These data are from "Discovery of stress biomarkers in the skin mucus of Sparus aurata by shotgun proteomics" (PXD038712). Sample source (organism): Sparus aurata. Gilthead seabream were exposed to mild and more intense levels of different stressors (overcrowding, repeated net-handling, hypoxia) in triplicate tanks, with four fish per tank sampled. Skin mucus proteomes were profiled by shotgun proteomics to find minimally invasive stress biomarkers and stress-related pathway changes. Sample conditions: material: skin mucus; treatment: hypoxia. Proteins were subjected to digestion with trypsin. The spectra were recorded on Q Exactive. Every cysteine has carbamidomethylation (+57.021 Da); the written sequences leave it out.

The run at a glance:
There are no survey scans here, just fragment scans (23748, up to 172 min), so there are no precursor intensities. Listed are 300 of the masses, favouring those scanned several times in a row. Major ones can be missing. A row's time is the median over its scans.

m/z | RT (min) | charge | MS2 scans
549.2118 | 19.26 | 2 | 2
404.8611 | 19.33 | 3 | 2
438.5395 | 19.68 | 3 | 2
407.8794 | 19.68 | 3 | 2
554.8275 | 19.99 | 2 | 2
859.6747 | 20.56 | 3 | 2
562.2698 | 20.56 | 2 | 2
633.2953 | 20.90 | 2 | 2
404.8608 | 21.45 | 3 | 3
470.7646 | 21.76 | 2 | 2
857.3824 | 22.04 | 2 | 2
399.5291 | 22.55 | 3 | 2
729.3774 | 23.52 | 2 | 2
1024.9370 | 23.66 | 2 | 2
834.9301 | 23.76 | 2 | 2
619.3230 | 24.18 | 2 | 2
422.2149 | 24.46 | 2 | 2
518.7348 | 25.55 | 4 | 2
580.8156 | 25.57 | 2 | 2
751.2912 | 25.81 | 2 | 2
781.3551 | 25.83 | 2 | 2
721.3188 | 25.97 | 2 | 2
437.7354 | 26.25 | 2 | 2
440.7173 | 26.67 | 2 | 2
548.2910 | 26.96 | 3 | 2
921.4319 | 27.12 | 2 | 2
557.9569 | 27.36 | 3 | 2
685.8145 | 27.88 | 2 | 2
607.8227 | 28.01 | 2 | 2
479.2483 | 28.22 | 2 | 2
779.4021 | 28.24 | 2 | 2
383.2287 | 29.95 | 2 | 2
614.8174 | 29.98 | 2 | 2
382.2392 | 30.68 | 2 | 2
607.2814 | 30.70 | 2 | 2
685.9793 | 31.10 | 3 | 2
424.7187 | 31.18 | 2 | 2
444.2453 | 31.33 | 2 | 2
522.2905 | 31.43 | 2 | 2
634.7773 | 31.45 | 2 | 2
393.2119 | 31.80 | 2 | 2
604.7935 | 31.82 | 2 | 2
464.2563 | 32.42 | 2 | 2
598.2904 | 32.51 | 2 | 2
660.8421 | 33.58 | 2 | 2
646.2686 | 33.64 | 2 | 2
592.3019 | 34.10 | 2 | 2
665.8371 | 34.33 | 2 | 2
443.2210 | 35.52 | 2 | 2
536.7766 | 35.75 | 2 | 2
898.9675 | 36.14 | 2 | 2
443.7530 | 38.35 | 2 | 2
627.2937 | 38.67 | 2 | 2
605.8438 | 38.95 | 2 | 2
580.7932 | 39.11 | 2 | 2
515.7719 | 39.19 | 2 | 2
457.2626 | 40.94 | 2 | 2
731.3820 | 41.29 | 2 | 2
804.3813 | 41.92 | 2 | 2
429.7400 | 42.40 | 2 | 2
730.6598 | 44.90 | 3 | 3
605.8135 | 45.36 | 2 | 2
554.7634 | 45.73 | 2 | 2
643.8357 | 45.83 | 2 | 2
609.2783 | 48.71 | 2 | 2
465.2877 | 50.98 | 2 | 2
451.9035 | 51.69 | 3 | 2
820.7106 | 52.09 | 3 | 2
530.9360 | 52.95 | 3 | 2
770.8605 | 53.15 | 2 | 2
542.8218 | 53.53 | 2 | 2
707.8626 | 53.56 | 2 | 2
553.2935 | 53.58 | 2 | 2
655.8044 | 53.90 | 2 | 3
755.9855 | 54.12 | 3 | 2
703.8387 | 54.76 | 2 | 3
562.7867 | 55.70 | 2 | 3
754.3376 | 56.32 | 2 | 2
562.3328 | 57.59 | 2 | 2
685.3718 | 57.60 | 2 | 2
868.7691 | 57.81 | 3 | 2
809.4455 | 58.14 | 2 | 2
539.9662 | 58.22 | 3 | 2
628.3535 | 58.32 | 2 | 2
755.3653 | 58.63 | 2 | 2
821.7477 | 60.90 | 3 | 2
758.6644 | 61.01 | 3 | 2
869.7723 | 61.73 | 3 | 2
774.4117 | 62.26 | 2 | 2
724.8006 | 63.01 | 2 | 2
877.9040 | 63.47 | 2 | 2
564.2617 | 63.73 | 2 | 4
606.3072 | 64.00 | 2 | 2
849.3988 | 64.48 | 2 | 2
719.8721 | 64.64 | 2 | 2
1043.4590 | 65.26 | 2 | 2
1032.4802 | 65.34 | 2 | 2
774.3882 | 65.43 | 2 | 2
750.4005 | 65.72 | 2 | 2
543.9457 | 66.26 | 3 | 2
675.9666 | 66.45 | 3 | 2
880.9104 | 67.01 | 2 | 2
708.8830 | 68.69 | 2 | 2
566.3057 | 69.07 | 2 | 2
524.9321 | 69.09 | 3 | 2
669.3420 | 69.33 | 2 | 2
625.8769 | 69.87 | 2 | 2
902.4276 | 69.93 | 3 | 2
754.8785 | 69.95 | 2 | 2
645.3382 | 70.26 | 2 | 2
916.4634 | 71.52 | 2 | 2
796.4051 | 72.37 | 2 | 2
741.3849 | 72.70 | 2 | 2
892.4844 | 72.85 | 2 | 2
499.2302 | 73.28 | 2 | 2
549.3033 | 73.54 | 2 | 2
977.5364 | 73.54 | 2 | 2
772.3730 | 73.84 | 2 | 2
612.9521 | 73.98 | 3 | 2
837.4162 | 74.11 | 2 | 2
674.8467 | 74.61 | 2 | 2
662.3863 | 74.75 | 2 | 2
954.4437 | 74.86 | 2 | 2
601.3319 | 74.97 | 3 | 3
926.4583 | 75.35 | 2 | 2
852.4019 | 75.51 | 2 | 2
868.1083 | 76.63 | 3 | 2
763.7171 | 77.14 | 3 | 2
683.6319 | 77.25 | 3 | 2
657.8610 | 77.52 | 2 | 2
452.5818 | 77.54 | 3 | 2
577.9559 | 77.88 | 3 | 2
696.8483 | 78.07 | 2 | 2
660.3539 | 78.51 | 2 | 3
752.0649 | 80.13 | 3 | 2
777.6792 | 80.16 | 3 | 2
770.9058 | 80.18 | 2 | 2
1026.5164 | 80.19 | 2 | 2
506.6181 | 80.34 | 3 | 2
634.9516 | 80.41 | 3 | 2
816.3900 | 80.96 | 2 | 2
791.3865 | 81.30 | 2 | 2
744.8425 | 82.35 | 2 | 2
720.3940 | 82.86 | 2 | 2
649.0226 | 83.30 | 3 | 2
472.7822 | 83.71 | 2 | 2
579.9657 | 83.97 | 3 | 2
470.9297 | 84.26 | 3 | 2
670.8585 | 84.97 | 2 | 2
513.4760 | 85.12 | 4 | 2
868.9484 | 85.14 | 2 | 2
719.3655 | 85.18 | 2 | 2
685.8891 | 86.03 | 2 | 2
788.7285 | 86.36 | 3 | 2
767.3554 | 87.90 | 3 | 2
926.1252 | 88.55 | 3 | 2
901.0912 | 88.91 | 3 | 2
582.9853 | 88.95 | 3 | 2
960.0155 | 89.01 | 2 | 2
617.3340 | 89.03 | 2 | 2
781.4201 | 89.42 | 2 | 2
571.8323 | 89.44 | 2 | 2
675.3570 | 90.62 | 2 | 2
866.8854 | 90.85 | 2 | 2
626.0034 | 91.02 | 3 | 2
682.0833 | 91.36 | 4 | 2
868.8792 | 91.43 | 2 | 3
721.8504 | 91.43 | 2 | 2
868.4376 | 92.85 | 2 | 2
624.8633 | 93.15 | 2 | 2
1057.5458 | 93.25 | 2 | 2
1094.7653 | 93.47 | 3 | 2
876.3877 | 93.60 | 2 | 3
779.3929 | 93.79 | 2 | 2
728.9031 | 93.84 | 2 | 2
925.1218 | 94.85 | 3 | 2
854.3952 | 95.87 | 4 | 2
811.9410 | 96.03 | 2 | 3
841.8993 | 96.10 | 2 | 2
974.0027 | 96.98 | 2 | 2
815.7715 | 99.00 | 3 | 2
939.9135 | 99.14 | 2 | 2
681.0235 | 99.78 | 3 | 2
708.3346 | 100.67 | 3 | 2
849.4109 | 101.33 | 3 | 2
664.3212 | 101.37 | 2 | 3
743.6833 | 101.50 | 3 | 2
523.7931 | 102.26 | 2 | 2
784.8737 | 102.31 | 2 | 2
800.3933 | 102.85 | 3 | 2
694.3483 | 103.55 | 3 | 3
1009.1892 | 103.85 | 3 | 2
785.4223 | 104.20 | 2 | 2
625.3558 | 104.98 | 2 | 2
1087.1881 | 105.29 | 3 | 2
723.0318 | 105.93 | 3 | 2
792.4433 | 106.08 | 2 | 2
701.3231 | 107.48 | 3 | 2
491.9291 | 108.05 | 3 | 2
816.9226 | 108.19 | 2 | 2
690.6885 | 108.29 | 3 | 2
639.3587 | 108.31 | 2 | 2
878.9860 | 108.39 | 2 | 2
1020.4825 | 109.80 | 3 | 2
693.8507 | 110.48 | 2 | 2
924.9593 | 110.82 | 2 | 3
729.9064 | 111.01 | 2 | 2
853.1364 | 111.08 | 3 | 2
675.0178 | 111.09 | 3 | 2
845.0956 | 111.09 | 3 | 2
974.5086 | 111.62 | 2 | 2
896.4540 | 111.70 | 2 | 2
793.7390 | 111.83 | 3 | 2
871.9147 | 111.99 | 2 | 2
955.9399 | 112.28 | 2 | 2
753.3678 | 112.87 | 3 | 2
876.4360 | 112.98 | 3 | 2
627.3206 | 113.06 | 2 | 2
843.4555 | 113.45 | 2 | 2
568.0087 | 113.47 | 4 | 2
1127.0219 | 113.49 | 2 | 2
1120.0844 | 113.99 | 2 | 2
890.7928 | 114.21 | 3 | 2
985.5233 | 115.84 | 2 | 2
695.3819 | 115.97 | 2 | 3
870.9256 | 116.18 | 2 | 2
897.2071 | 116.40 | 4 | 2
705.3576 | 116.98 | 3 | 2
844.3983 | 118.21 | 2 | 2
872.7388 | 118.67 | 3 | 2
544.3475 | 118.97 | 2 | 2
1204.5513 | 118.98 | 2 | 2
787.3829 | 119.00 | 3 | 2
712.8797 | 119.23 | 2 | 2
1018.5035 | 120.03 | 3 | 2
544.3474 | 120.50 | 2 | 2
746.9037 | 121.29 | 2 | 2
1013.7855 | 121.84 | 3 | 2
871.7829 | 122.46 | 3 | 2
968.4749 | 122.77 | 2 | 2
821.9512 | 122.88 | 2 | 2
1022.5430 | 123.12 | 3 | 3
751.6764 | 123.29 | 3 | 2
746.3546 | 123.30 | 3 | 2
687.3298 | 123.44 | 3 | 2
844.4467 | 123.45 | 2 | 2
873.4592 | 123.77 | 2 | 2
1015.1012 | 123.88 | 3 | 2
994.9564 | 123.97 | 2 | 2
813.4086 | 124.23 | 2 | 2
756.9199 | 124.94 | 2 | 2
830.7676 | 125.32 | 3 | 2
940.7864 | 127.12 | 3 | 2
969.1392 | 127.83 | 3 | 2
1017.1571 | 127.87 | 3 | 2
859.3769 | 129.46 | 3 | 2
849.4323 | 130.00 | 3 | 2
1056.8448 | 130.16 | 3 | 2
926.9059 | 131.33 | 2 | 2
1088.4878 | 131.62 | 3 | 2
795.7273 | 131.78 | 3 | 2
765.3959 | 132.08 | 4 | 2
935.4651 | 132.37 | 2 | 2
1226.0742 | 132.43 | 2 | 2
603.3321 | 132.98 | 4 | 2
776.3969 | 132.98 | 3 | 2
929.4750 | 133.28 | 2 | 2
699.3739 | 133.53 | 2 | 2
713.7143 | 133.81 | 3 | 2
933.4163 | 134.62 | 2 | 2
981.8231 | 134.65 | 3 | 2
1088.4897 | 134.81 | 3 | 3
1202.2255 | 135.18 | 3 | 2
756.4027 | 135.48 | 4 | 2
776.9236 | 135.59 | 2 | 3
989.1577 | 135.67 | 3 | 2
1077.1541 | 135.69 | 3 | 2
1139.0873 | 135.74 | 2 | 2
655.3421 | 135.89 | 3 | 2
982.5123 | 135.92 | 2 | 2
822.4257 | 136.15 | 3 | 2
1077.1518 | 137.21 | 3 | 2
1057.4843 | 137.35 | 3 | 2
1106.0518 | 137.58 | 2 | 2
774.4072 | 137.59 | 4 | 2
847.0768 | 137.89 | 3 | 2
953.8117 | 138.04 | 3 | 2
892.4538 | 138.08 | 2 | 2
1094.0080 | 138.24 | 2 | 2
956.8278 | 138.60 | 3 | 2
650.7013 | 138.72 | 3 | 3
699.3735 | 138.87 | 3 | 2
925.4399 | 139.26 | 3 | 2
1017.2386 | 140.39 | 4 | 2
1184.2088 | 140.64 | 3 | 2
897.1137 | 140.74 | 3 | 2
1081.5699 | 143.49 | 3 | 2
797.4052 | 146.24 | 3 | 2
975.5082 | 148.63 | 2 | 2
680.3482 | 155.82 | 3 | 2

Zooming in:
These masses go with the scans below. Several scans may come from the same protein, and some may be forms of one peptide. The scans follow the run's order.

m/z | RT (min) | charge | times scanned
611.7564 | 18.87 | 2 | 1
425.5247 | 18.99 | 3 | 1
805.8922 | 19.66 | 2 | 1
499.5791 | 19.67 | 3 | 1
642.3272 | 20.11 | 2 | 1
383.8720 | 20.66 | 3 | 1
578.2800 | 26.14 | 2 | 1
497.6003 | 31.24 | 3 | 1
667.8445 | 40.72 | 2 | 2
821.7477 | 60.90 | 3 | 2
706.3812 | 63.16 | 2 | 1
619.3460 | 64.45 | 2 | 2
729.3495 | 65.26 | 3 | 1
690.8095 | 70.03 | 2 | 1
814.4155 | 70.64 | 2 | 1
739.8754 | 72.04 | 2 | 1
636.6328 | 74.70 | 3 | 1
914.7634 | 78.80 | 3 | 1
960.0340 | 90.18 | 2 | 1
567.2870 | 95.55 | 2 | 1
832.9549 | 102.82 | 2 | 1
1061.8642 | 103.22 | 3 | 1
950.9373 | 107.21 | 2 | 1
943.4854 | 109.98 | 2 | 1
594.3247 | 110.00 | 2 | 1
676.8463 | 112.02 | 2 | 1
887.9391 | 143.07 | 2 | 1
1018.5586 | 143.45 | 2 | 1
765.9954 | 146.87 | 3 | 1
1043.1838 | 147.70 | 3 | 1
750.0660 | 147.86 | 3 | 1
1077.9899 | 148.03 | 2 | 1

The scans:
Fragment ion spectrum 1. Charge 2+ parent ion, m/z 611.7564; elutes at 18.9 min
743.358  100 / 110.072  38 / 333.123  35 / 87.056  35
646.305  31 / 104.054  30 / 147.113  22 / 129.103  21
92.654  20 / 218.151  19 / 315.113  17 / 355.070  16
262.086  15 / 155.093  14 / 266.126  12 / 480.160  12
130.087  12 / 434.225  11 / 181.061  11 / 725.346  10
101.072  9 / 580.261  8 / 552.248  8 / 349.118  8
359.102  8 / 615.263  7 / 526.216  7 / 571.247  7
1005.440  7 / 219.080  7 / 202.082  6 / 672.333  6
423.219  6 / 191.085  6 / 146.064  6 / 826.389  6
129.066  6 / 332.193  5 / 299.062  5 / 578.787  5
Top hit: MSNM(ox)PPDSEAK
Probability: 99%
Interpreted peaks:
87.056 imm N
104.054 imm M
129.103 y1-H2O
130.087 y1-NH3
147.113 y1
191.085 a2
202.082 int SN
218.151 y2
219.080 b2
262.086 int NM(ox)
266.126 y5-H2O 2+
315.113 b3-H2O
333.123 b3
349.118 int SNM(ox)
434.225 y4
480.160 b4
526.216 int PPDSE
646.305 y6
725.346 y7-H2O
743.358 y7

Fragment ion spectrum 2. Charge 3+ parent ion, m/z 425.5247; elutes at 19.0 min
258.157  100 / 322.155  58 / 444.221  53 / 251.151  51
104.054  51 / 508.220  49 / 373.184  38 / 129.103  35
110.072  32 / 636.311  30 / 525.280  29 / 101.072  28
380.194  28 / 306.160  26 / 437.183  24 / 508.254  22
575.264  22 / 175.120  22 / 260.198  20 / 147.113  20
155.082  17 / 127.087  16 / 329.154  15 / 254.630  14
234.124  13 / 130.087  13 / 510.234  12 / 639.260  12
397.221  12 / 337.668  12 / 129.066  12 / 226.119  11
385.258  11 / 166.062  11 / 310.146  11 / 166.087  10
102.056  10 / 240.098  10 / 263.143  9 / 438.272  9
Top hit: LHEQQMADM(ox)R
Probability: 99%
Interpreted peaks:
101.072 imm Q
102.056 imm E
104.054 imm M
110.072 imm H
175.120 y1
251.151 b2
254.630 b4 2+
258.157 y2-CH4SO
310.146 b5-NH3 2+
322.155 y2
373.184 y3-CH4SO
380.194 b3
437.183 y3
444.221 y4-CH4SO
508.220 y4
508.254 b4
575.264 y5-CH4SO
636.311 b5
639.260 y5

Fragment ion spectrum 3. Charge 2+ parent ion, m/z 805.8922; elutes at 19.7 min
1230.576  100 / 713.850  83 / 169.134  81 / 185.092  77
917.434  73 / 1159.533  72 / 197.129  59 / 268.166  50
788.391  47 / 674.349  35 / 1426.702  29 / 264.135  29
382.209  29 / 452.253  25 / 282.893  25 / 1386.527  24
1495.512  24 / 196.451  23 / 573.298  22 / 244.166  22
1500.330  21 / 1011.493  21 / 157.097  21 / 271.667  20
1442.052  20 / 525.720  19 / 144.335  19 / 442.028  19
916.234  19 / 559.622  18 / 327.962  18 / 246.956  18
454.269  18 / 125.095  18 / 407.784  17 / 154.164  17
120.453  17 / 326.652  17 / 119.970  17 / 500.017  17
Top hit: PSPVANQENTNTGGPK
Probability: 99%
Interpreted peaks:
157.097 a2
169.134 int PV-CO
185.092 b2
197.129 int PV
244.166 y2
264.135 b3-H2O
268.166 int PVA
382.209 int PVAN
452.253 b5
573.298 y6
674.349 y7
713.850 y14 2+
788.391 y8
917.434 y9
1159.533 y11
1230.576 y12
1426.702 y14

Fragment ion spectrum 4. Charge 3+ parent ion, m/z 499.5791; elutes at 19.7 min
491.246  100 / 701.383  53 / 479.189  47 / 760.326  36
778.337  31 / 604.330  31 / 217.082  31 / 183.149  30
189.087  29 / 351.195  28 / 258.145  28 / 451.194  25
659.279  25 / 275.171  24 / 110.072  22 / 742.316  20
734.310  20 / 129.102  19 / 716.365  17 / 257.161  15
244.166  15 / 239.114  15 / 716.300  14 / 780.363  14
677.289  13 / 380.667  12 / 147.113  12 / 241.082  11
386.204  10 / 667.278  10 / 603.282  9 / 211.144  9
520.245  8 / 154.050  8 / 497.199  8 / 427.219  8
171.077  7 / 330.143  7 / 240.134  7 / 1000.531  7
Top hit: EETHPTTPISEQK
Probability: 99%
Interpreted peaks:
110.072 imm H
129.102 y1-H2O
147.113 y1
183.149 int PI-CO
189.087 int SE-CO
211.144 int PI
217.082 int SE
239.114 int TH
241.082 b2-H2O
257.161 y2-H2O
258.145 y2-NH3
275.171 y2
351.195 y6 2+
386.204 y3-H2O
427.219 int PISE
479.189 b4-H2O
491.246 y4
497.199 b4
604.330 y5
677.289 b6-H2O
701.383 y6
778.337 b7-H2O
1000.531 y9

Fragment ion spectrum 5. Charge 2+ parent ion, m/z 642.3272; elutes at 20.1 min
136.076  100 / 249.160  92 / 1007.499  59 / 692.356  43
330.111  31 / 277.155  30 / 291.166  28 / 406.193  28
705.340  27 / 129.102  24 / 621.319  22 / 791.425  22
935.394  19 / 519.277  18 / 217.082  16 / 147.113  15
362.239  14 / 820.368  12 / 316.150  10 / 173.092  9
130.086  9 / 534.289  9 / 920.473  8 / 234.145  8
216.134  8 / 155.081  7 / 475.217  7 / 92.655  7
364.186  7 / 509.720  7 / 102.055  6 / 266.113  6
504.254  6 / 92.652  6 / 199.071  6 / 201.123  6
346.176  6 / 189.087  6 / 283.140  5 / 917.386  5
Top hit: YLSEVASGDSKK
Probability: 98%
Interpreted peaks:
102.055 imm E
129.102 y1-H2O
130.086 y1-NH3
136.076 imm Y
147.113 y1
189.087 int SE-CO
199.071 int SE-H2O
201.123 int LS
216.134 int SK
217.082 int SE
249.160 a2
277.155 b2
316.150 int SEV
346.176 b3-H2O
362.239 y3
364.186 b3
475.217 b4-H2O
504.254 y10 2+
534.289 y5
621.319 y6
692.356 y7
791.425 y8
920.473 y9
1007.499 y10
Probably mixed in: EAM(ox)DDGEIDGSK/2 at m/z 641.76, with y2 234.145, y3 291.166, y4 406.193, y5 519.277, y7 705.340, y8 820.368, y9 935.394

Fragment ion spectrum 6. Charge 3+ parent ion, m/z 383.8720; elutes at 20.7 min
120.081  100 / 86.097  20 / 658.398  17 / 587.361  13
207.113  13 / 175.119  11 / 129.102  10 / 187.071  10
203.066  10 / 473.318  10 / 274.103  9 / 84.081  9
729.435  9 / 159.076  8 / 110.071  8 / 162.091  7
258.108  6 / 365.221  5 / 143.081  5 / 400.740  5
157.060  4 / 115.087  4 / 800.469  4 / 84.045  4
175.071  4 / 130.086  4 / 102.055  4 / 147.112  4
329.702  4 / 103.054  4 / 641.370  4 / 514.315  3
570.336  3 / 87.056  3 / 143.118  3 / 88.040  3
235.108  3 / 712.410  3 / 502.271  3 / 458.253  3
Top hit: FSDAAANGIKR
Probability: 99%
Interpreted peaks:
84.081 imm K-NH3
86.097 imm L/I
87.056 imm N
88.040 imm D
115.087 int AA-CO
120.081 imm F
143.081 int AA
159.076 int DA-CO
175.071 int SD-CO
175.119 y1
187.071 int DA
203.066 int SD
207.113 a2
235.108 b2
258.108 int DAA
274.103 int SDA
329.702 y6 2+
365.221 y7 2+
400.740 y8 2+
458.253 y9 2+
473.318 y4
570.336 y5-NH3
587.361 y5
641.370 y6-NH3
658.398 y6
712.410 y7-NH3
729.435 y7
800.469 y8

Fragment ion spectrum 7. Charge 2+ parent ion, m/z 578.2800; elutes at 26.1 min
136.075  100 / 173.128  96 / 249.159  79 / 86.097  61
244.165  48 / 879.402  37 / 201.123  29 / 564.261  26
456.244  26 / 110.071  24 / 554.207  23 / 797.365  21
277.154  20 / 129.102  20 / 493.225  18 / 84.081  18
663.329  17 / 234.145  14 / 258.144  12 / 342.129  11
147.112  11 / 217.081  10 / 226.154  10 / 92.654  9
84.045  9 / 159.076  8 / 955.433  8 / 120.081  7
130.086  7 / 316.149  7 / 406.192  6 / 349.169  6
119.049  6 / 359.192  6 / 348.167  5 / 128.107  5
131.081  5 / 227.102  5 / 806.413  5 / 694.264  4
Against scan 5, this peptide measures about 128.09 Da lighter. The peaks in common include scan 5's b2 and y1. Moved by the same mass: scan 5's y3 to 234.145 (y2 here), y5 to 406.192 (y4 here), y7 to 564.261 (y6 here), y10 to 879.402 (y9 here).
Top hit: YLSEVASGDSK
Probability: 99%
Interpreted peaks:
84.045 imm E-H2O
84.081 imm K-NH3
86.097 imm L/I
129.102 y1-H2O
130.086 y1-NH3
131.081 int AS-CO
136.075 imm Y
147.112 y1
159.076 int AS
173.128 int LS-CO
201.123 int LS
217.081 int SE
234.145 y2
249.159 a2
258.144 int VAS
277.154 b2
316.149 int SEV
349.169 y3
406.192 y4
493.225 b4
564.261 y6
663.329 b6
879.402 y9

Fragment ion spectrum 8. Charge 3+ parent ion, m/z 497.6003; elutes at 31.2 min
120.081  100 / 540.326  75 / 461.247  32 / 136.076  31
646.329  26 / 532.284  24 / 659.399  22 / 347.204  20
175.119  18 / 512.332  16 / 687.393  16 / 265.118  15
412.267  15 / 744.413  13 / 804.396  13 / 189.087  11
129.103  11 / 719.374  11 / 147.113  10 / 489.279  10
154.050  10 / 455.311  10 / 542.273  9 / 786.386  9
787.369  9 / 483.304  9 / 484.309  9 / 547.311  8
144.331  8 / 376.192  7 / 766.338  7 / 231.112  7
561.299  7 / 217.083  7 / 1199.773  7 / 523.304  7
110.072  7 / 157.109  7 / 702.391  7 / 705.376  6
Top hit: RALAAGFGTNANATR
Probability: 99%
Interpreted peaks:
120.081 imm F
157.109 y1-H2O
175.119 y1
347.204 y3
412.267 b4
455.311 a5
461.247 y4
483.304 b5
512.332 a6
523.304 b6-NH3
532.284 y5
540.326 b6
646.329 y6
659.399 a7
687.393 b7
744.413 b8
786.386 y8-H2O
787.369 y8-NH3
804.396 y8

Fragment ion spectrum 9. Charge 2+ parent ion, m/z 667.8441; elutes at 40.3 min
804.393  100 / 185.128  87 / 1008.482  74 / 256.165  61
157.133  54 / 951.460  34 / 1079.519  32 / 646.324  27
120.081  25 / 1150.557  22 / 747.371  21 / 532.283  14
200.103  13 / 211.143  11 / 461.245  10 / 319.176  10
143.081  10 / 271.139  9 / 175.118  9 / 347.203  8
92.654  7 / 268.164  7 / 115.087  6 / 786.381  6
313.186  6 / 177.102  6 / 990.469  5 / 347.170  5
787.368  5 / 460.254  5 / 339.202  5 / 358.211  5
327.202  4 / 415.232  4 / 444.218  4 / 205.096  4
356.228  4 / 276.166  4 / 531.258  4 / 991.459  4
Relative to scan 8, this peptide measures about 156.11 Da lighter. Shared peaks include that scan's y1, y3, y4, y5, y6 and y8. Shifted by that mass: that scan's b4 to 256.165 (b3 here), b5 to 327.202 (b4 here).
Top hit: ALAAGFGTNANATR
Probability: 99%
Interpreted peaks:
115.087 int AA-CO
120.081 imm F
143.081 int AA
157.133 a2
175.118 y1
177.102 int GF-CO
185.128 b2
200.103 int AAG
205.096 int GF
256.165 b3
276.166 y2
313.186 int LAAG
327.202 b4
347.170 int AAGF
347.203 y3
444.218 y4-NH3
461.245 y4
531.258 y11-H2O 2+
532.283 y5
646.324 y6
747.371 y7
786.381 b9-NH3
787.368 y8-NH3
804.393 y8
951.460 y9
990.469 y10-H2O
991.459 y10-NH3
1008.482 y10
1079.519 y11
1150.557 y12

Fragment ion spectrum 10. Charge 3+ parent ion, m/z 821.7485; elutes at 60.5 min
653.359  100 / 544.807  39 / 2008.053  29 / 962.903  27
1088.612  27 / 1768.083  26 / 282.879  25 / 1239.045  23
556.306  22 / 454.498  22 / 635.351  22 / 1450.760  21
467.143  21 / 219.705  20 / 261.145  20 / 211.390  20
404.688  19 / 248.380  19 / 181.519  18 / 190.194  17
Top hit: SSPFTSQVNANQNPPAAVPPPQSK
Probability: 60%
Interpreted peaks:
544.807 y11 2+
556.306 y5
635.351 y6-H2O
653.359 y6
1088.612 y11

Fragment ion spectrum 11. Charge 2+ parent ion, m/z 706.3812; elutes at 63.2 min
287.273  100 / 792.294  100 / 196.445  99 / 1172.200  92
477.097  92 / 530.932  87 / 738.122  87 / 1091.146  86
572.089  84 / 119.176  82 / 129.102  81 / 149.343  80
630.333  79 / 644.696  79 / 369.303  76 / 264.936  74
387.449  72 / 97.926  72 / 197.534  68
Top hit: KGQPNGTVGGRGGAR
Probability: 60%
Interpreted peaks:
630.333 y7

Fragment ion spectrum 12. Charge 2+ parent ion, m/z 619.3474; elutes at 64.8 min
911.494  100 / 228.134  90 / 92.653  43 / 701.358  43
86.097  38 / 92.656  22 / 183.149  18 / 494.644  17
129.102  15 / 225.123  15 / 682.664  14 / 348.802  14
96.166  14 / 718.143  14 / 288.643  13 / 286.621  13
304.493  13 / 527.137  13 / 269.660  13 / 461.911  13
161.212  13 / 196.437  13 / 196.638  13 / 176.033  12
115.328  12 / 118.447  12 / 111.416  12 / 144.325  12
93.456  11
Top hit: LNVPLSEVNPR
Probability: 90%
Interpreted peaks:
86.097 imm L/I
228.134 b2
701.358 y6
911.494 y8

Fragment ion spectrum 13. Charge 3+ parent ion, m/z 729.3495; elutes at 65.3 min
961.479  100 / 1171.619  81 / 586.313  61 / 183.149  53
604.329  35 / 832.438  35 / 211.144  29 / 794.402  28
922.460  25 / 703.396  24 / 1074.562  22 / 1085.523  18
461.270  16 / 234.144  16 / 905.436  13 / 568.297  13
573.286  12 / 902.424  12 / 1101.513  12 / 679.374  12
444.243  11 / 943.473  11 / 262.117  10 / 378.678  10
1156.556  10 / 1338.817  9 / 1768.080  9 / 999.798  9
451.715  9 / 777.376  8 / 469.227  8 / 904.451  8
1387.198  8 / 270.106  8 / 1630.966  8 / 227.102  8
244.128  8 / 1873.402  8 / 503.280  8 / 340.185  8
Top hit: KDTVENSQQAYQDAFNISK
Probability: 99%
Interpreted peaks:
227.102 b2-NH3
234.144 y2
244.128 b2
378.678 b7-H2O 2+
444.243 b4
451.715 b8 2+
461.270 y4
573.286 b5
679.374 y6
777.376 y7-NH3
794.402 y7
902.424 b8
904.451 y8-H2O
905.436 y8-NH3
922.460 y8
1085.523 y9
1101.513 b10
1156.556 y10
Probably mixed in: GTEPIEEVTEQVK/2 at m/z 729.87, with y4 503.280, y5 604.329, y6 703.396, y7 832.438, y8 961.479, y9 1074.562, y10 1171.619

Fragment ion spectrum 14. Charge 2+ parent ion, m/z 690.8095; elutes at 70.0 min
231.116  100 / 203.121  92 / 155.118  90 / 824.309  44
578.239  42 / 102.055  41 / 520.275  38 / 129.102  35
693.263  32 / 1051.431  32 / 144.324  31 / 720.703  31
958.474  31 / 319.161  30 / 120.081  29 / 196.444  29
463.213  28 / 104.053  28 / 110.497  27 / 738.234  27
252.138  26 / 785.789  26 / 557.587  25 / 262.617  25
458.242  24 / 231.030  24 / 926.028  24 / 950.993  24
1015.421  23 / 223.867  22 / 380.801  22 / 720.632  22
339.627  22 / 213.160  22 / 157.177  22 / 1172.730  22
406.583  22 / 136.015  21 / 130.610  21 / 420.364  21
Top hit: VMVNLMDDSGN(deam)GK
Probability: 85%
Interpreted peaks:
104.053 imm M
129.102 y1-H2O
203.121 a2
231.116 b2
319.161 y3
458.242 int MVNL
463.213 y5
578.239 y6
693.263 y7
824.309 y8
1051.431 y10

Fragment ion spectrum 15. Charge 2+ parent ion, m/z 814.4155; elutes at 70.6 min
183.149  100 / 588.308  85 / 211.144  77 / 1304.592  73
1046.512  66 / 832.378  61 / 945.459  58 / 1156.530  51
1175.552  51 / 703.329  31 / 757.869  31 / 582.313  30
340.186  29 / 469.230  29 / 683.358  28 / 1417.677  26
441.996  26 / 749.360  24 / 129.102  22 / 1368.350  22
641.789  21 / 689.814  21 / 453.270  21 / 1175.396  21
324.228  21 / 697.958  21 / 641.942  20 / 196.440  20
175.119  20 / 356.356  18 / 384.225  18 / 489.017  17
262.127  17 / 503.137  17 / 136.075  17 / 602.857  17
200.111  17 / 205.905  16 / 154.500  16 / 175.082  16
Top hit: LPIEETLEDSPQTR
Probability: 99%
Interpreted peaks:
175.119 y1
183.149 a2
211.144 b2
324.228 b3
340.186 int PIE
453.270 b4
469.230 int PIEE
582.313 b5
588.308 y5
683.358 b6
703.329 y6
749.360 y13-NH3 2+
757.869 y13 2+
832.378 y7
945.459 y8
1046.512 y9
1175.552 y10
1304.592 y11
1417.677 y12

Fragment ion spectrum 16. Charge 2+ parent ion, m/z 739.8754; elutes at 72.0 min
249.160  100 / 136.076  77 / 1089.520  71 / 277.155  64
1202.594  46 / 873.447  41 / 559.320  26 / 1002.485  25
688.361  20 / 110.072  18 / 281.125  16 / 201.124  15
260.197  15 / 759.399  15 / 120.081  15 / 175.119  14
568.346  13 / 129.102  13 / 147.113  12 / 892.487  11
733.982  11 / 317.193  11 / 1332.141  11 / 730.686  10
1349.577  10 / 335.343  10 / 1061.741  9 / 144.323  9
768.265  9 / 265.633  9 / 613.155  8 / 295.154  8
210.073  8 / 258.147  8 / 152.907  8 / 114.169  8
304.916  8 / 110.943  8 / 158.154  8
Top hit: IYLSENAEELAAR
Probability: 99%
Interpreted peaks:
136.076 imm Y
175.119 y1
201.124 int LS
249.160 a2
277.155 b2
317.193 y3
559.320 y5
688.361 y6
759.399 y7
873.447 y8
1002.485 y9
1089.520 y10
1202.594 y11

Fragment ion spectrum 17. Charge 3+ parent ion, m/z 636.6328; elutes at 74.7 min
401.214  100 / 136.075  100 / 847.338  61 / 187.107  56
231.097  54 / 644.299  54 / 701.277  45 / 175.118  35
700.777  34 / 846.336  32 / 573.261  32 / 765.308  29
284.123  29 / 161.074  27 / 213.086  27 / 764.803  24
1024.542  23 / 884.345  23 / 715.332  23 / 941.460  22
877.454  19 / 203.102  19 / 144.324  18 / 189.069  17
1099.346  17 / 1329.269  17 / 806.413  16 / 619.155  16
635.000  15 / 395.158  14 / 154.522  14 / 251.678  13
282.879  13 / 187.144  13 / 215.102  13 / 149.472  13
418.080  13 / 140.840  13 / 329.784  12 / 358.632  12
Top hit: GMEPADPDAPVLAAGDPER
Probability: 90%
Interpreted peaks:
161.074 a2
175.118 y1
189.069 b2
284.123 int PAD
401.214 y3
573.261 y5
644.299 y6
715.332 y7
884.345 b9
1024.542 y10

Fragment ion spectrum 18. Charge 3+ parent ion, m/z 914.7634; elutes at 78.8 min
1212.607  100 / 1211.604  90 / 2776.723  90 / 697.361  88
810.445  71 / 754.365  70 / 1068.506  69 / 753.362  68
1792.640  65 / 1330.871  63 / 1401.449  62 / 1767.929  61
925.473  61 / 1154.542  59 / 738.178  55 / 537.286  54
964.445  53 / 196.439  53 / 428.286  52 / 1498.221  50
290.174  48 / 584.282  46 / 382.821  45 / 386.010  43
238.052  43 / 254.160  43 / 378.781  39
Top hit: RPSQDLLDNDFTASNDSLSESTTTK
Probability: 90%
Interpreted peaks:
254.160 b2
537.286 y5
584.282 b5
697.361 b6
753.362 y7
810.445 b7
925.473 b8
1068.506 y10
1154.542 b10

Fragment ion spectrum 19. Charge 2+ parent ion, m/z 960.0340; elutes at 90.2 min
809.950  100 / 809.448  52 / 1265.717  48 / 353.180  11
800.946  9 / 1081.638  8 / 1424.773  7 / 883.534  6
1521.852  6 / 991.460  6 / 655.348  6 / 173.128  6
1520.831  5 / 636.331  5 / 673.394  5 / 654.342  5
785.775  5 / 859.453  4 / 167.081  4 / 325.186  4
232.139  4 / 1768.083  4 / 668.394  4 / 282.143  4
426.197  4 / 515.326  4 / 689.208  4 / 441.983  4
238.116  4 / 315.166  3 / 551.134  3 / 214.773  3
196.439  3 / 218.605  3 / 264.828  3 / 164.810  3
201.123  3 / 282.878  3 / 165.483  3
Top hit: SLTPPSAPSPTPIGTAVIGR
Probability: 90%
Interpreted peaks:
173.128 a2
201.123 b2
232.139 y2
282.143 int PPS
353.180 int PPSA
515.326 y5
636.331 b7-H2O
654.342 b7
673.394 y7
809.448 y17 2+
809.950 y17 2+ M+1
883.534 y9
1081.638 y11
1265.717 y13
1520.831 y16

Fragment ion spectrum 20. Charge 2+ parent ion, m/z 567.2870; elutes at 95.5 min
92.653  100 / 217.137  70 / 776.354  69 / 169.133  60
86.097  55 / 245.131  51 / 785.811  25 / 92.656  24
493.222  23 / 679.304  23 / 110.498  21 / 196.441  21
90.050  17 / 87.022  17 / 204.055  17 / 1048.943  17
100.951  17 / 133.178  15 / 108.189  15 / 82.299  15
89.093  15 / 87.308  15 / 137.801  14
Top hit: IMLPWDSSGK
Probability: 90%
Interpreted peaks:
86.097 imm L/I
217.137 a2
245.131 b2
493.222 y5
679.304 y6
776.354 y7

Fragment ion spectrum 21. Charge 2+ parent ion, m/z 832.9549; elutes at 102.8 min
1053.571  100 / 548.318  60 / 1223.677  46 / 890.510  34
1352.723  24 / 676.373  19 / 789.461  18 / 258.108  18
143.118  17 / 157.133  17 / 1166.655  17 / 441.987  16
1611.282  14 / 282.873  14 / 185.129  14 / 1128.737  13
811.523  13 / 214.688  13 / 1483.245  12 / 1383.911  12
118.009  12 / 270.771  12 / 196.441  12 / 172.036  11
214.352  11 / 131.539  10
Top hit: LAQEGIYTLQPYIR
Probability: 99%
Interpreted peaks:
157.133 a2
185.129 b2
258.108 int QE
548.318 y4
676.373 y5
789.461 y6
890.510 y7
1053.571 y8
1166.655 y9
1223.677 y10
1352.723 y11

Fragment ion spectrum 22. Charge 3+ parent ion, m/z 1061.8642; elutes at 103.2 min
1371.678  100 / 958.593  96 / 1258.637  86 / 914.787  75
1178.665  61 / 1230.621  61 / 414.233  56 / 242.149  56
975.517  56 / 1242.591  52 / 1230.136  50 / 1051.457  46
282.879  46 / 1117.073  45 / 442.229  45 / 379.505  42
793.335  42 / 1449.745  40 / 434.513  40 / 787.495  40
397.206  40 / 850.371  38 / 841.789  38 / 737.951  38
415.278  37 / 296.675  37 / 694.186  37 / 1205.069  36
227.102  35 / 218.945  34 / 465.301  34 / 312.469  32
Top hit: no reliable match

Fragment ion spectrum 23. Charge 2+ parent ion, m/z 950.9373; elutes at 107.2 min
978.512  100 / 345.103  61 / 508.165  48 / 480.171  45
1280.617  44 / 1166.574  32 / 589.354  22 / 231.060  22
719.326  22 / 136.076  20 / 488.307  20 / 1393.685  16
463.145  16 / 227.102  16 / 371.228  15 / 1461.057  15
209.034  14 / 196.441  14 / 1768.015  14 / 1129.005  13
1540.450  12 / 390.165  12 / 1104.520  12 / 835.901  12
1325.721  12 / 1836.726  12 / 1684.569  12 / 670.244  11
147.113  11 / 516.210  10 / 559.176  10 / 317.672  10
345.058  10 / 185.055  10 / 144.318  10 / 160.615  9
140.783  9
Top hit: DDNYINGMPEYTVEIK
Probability: 99%
Interpreted peaks:
136.076 imm Y
147.113 y1
227.102 int PE
231.060 b2
345.103 b3
371.228 y3-H2O
390.165 int PEY
480.171 a4
488.307 y4
508.165 b4
589.354 y5
719.326 int PEYTVE
835.901 y14 2+
978.512 y8
1166.574 y10
1280.617 y11

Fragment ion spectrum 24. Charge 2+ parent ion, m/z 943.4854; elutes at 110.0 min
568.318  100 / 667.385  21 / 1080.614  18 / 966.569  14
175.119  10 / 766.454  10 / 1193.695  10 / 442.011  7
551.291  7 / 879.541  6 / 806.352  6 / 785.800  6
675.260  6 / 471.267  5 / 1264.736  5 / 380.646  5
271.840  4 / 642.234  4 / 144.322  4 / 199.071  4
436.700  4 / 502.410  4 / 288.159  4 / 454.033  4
Top hit: EFSEEALNSLVVPPAQR
Probability: 99%
Interpreted peaks:
175.119 y1
471.267 y4
551.291 y5-NH3
568.318 y5
667.385 y6
675.260 b6-H2O
766.454 y7
806.352 b7
879.541 y8
966.569 y9
1080.614 y10
1193.695 y11
1264.736 y12

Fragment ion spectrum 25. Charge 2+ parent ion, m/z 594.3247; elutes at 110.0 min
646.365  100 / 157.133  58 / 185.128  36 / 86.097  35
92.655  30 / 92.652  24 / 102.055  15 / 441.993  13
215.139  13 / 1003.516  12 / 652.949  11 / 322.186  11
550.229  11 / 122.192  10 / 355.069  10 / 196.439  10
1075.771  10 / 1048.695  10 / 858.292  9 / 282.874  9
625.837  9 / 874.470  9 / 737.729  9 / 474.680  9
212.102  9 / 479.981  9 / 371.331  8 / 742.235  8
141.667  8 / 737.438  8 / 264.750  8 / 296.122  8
Top hit: ALELDPNLFR
Probability: 90%
Interpreted peaks:
86.097 imm L/I
102.055 imm E
157.133 a2
185.128 b2
212.102 int PN
322.186 y2
646.365 y5
874.470 y7
1003.516 y8

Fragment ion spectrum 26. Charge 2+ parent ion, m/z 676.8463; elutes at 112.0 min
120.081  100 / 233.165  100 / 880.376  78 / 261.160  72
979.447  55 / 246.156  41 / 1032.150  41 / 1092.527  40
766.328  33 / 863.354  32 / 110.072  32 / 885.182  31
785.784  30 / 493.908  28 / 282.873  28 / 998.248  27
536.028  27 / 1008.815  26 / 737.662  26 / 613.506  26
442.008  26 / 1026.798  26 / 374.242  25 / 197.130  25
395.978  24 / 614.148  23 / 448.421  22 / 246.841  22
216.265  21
Top hit: FLLVNFEDEAR
Probability: 99%
Interpreted peaks:
120.081 imm F
233.165 a2
246.156 y2
261.160 b2
374.242 b3
766.328 y6
863.354 y7-NH3
880.376 y7
979.447 y8
1092.527 y9

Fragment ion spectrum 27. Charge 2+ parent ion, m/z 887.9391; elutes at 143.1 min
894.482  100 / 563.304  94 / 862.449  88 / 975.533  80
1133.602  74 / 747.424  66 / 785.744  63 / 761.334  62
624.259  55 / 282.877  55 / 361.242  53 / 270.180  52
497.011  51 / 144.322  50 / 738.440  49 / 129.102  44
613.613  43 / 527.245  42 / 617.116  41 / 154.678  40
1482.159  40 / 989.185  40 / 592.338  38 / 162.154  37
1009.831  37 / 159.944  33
Top hit: (pyro)-QLSGGTDSALDALSDTLK
Probability: 90%
Interpreted peaks:
129.102 y1-H2O
361.242 y3
527.245 b6
563.304 y5
624.259 b7-H2O
747.424 y7
862.449 y8
975.533 y9
1133.602 y11

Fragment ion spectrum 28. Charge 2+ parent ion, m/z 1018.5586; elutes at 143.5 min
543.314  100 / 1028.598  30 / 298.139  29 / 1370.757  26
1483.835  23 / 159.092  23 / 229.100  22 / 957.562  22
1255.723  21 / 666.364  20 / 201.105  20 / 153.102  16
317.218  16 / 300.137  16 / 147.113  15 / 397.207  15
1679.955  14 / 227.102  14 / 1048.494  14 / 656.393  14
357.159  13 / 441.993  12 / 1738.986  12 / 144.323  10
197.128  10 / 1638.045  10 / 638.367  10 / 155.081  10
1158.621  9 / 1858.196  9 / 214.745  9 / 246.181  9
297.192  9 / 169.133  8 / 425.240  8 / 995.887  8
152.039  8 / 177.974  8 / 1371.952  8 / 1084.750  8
Top hit: PMAGPVLDNLASTLLPEAVK
Probability: 99%
Interpreted peaks:
147.113 y1
155.081 int GP
169.133 int PV-CO
197.128 int PV
201.105 a2
227.102 int PE
229.100 b2
246.181 y2
298.139 int PEA
300.137 b3
317.218 y3
357.159 b4
397.207 int PEAV
425.240 int PVLD
543.314 y5
638.367 a7
656.393 y6
666.364 b7
957.562 y9
1028.598 y10
1255.723 y12
1370.757 y13
1483.835 y14
1679.955 y16

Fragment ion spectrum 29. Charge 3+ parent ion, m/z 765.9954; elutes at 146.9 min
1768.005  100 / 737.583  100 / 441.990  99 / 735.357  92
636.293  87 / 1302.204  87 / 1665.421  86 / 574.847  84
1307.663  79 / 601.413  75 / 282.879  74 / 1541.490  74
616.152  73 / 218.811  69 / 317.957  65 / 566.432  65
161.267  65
Top hit: YSDPDMTIDFDNFVGCLMR
Probability: 60%
Interpreted peaks:
636.293 y5
735.357 y6

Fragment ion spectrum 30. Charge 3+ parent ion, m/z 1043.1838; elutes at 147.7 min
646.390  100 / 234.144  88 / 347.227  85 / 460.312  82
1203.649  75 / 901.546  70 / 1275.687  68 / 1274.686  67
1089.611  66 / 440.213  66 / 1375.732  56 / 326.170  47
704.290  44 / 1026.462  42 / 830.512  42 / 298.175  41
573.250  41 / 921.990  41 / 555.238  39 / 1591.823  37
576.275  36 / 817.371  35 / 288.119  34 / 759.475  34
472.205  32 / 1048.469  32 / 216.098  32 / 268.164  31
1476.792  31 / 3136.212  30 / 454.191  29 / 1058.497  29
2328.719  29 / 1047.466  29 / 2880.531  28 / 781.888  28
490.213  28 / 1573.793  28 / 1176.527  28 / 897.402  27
Top hit: TTSEATMLETFPDINTTANGMAALWLLSK
Probability: 90%
Interpreted peaks:
216.098 int NT
234.144 y2
288.119 int SEA
326.170 int PDI
347.227 y3
440.213 int PDIN
460.312 y4
472.205 b5-H2O
490.213 b5
573.250 b6-H2O
646.390 y5
704.290 b7-H2O
759.475 y6
817.371 b8-H2O
830.512 y7
901.546 y8
1047.466 b10-H2O
1048.469 b10-H2O M+1
1089.611 y10
1203.649 y11
1274.686 y12
1275.687 y12 M+1
1375.732 y13
1476.792 y14
1573.793 y15-NH3

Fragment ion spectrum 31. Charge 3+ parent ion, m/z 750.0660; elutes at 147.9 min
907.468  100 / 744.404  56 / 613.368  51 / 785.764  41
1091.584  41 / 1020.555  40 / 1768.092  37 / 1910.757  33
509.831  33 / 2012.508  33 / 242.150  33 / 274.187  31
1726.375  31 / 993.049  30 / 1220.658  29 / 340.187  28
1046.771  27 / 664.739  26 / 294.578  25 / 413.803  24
Top hit: NSTMVAALGALQALYMPLEVR
Probability: 90%
Interpreted peaks:
242.150 int LQ
274.187 y2
340.187 int PLE
613.368 y5
744.404 y6
907.468 y7
1020.555 y8
1091.584 y9

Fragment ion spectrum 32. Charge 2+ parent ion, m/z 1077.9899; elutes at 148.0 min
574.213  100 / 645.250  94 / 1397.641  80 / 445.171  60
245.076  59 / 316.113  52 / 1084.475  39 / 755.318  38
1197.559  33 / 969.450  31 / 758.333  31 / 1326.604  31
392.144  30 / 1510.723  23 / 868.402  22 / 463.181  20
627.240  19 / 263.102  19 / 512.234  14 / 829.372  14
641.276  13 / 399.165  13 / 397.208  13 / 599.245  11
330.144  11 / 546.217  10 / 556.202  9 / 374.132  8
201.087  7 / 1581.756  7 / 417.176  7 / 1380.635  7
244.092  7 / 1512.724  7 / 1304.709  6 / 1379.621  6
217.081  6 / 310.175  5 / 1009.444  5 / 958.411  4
Top hit: (pyro)-QAFDEAIAELDTLNEDSYK
Probability: 99%
Interpreted peaks:
201.087 int EA
217.081 int DT
244.092 int NE
245.076 int DE
263.102 int FD
310.175 y2
316.113 int DEA
330.144 b3
374.132 int FDE-H2O
392.144 int FDE
397.208 y3
417.176 a4
445.171 b4
463.181 int AFDE
512.234 y4
546.217 a5
556.202 b5-H2O
574.213 b5
627.240 b6-H2O
641.276 y5
645.250 b6
755.318 y6
758.333 b7
829.372 b8
868.402 y7
958.411 b9
969.450 y8
1084.475 y9
1197.559 y10
1326.604 y11
1379.621 y12-H2O
1380.635 y12-H2O M+1
1397.641 y12
1510.723 y13
1581.756 y14

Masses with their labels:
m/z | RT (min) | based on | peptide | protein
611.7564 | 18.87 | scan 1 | MSNM(ox)PPDSEAK | VPS28
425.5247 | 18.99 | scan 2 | LHEQQMADM(ox)R | MYH9
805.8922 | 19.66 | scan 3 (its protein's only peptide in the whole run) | PSPVANQENTNTGGPK | PRRC2B (rests on one peptide)
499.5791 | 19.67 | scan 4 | EETHPTTPISEQK | rps3
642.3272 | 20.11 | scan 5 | YLSEVASGDSKK | YWHAB
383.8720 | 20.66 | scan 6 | FSDAAANGIKR | Zgc:152830 (A0A671U9K6)
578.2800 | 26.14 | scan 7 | YLSEVASGDSK | YWHAB
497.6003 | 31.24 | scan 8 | RALAAGFGTNANATR | calpain-2 (U5YQL7)
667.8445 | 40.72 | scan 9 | ALAAGFGTNANATR | calpain-2 (U5YQL7)
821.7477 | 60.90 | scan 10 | SSPFTSQVNANQNPPAAVPPPQSK (uncertain) | zyx, if the peptide is right
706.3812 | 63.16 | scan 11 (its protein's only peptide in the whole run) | KGQPNGTVGGRGGAR (uncertain) | BRPF3, if the peptide is right (rests on one peptide)
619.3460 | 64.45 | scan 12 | LNVPLSEVNPR | ATP1A1
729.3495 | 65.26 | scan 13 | KDTVENSQQAYQDAFNISK | YWHAB
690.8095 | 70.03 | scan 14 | VMVNLMDDSGN(deam)GK | calpain-2 (U5YQL7)
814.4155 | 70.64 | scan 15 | LPIEETLEDSPQTR | APPL1
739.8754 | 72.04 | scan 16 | IYLSENAEELAAR | APPL1
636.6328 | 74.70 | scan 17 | GMEPADPDAPVLAAGDPER | Uncharacterized oxidoreductase YjmC-like (A0A671UD72)
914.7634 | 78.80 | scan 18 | RPSQDLLDNDFTASNDSLSESTTTK | apol1
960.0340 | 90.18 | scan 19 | SLTPPSAPSPTPIGTAVIGR | zyx
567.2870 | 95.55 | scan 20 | IMLPWDSSGK | rps3
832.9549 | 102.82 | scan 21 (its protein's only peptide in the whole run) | LAQEGIYTLQPYIR | NSUN2 (rests on one peptide)
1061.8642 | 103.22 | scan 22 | no label | -
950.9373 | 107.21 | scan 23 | DDNYINGMPEYTVEIK | AGL
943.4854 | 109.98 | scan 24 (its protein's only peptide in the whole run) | EFSEEALNSLVVPPAQR | NUDT9 (rests on one peptide)
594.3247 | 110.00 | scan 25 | ALELDPNLFR | MYH9
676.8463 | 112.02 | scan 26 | FLLVNFEDEAR | SEC31B
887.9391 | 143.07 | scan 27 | (pyro)-QLSGGTDSALDALSDTLK | cast
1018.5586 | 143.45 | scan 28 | PMAGPVLDNLASTLLPEAVK | cast
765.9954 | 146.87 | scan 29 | YSDPDMTIDFDNFVGCLMR (uncertain) | calpain-2 (U5YQL7), if the peptide is right
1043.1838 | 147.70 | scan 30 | TTSEATMLETFPDINTTANGMAALWLLSK | Lipoxygenase domain-containing protein (A0A671X1L3)
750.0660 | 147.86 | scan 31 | NSTMVAALGALQALYMPLEVR | Zgc:152830 (A0A671U9K6)
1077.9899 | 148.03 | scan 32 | (pyro)-QAFDEAIAELDTLNEDSYK | YWHAB

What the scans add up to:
- Scans 2 and 25: 2 peptides of Myosin-9 (MYH9, A0A671YFK1). These scans cover residues 750-759 and 1186-1195 of its 1960 residues.
- Scans 4 and 20: 2 peptides of DNA-(apurinic or apyrimidinic site) lyase (rps3, A0A671UC86). These scans cover residues 188-197 and 215-227 of its 245 residues.
- Scans 5, 7, 13 and 32: 4 peptides of Tyrosine 3-monooxygenase/tryptophan 5-monooxygenase activation protein beta (YWHAB, A0A671UQC4). These scans cover residues 128-157 and 194-212 of its 244 residues.
- Scans 6 and 31: 2 peptides of Zgc:152830 (zgc:152830, A0A671U9K6). These scans cover residues 88-98 and 119-139 of its 517 residues.
- Scans 8, 9 and 14: 3 peptides of calpain-2 (U5YQL7). These scans cover residues 12-26 and 576-588 of its 697 residues. Scan 29 may belong here too.
- Scans 15 and 16: 2 peptides of DCC-interacting protein 13-alpha (APPL1, A0A671X9V0). These scans cover residues 7-20 and 378-390 of its 708 residues.
- Scans 27 and 28: 2 peptides of Calpastatin (cast, A0A671UB68). These scans cover residues 849-866 and 977-996 of its 1045 residues.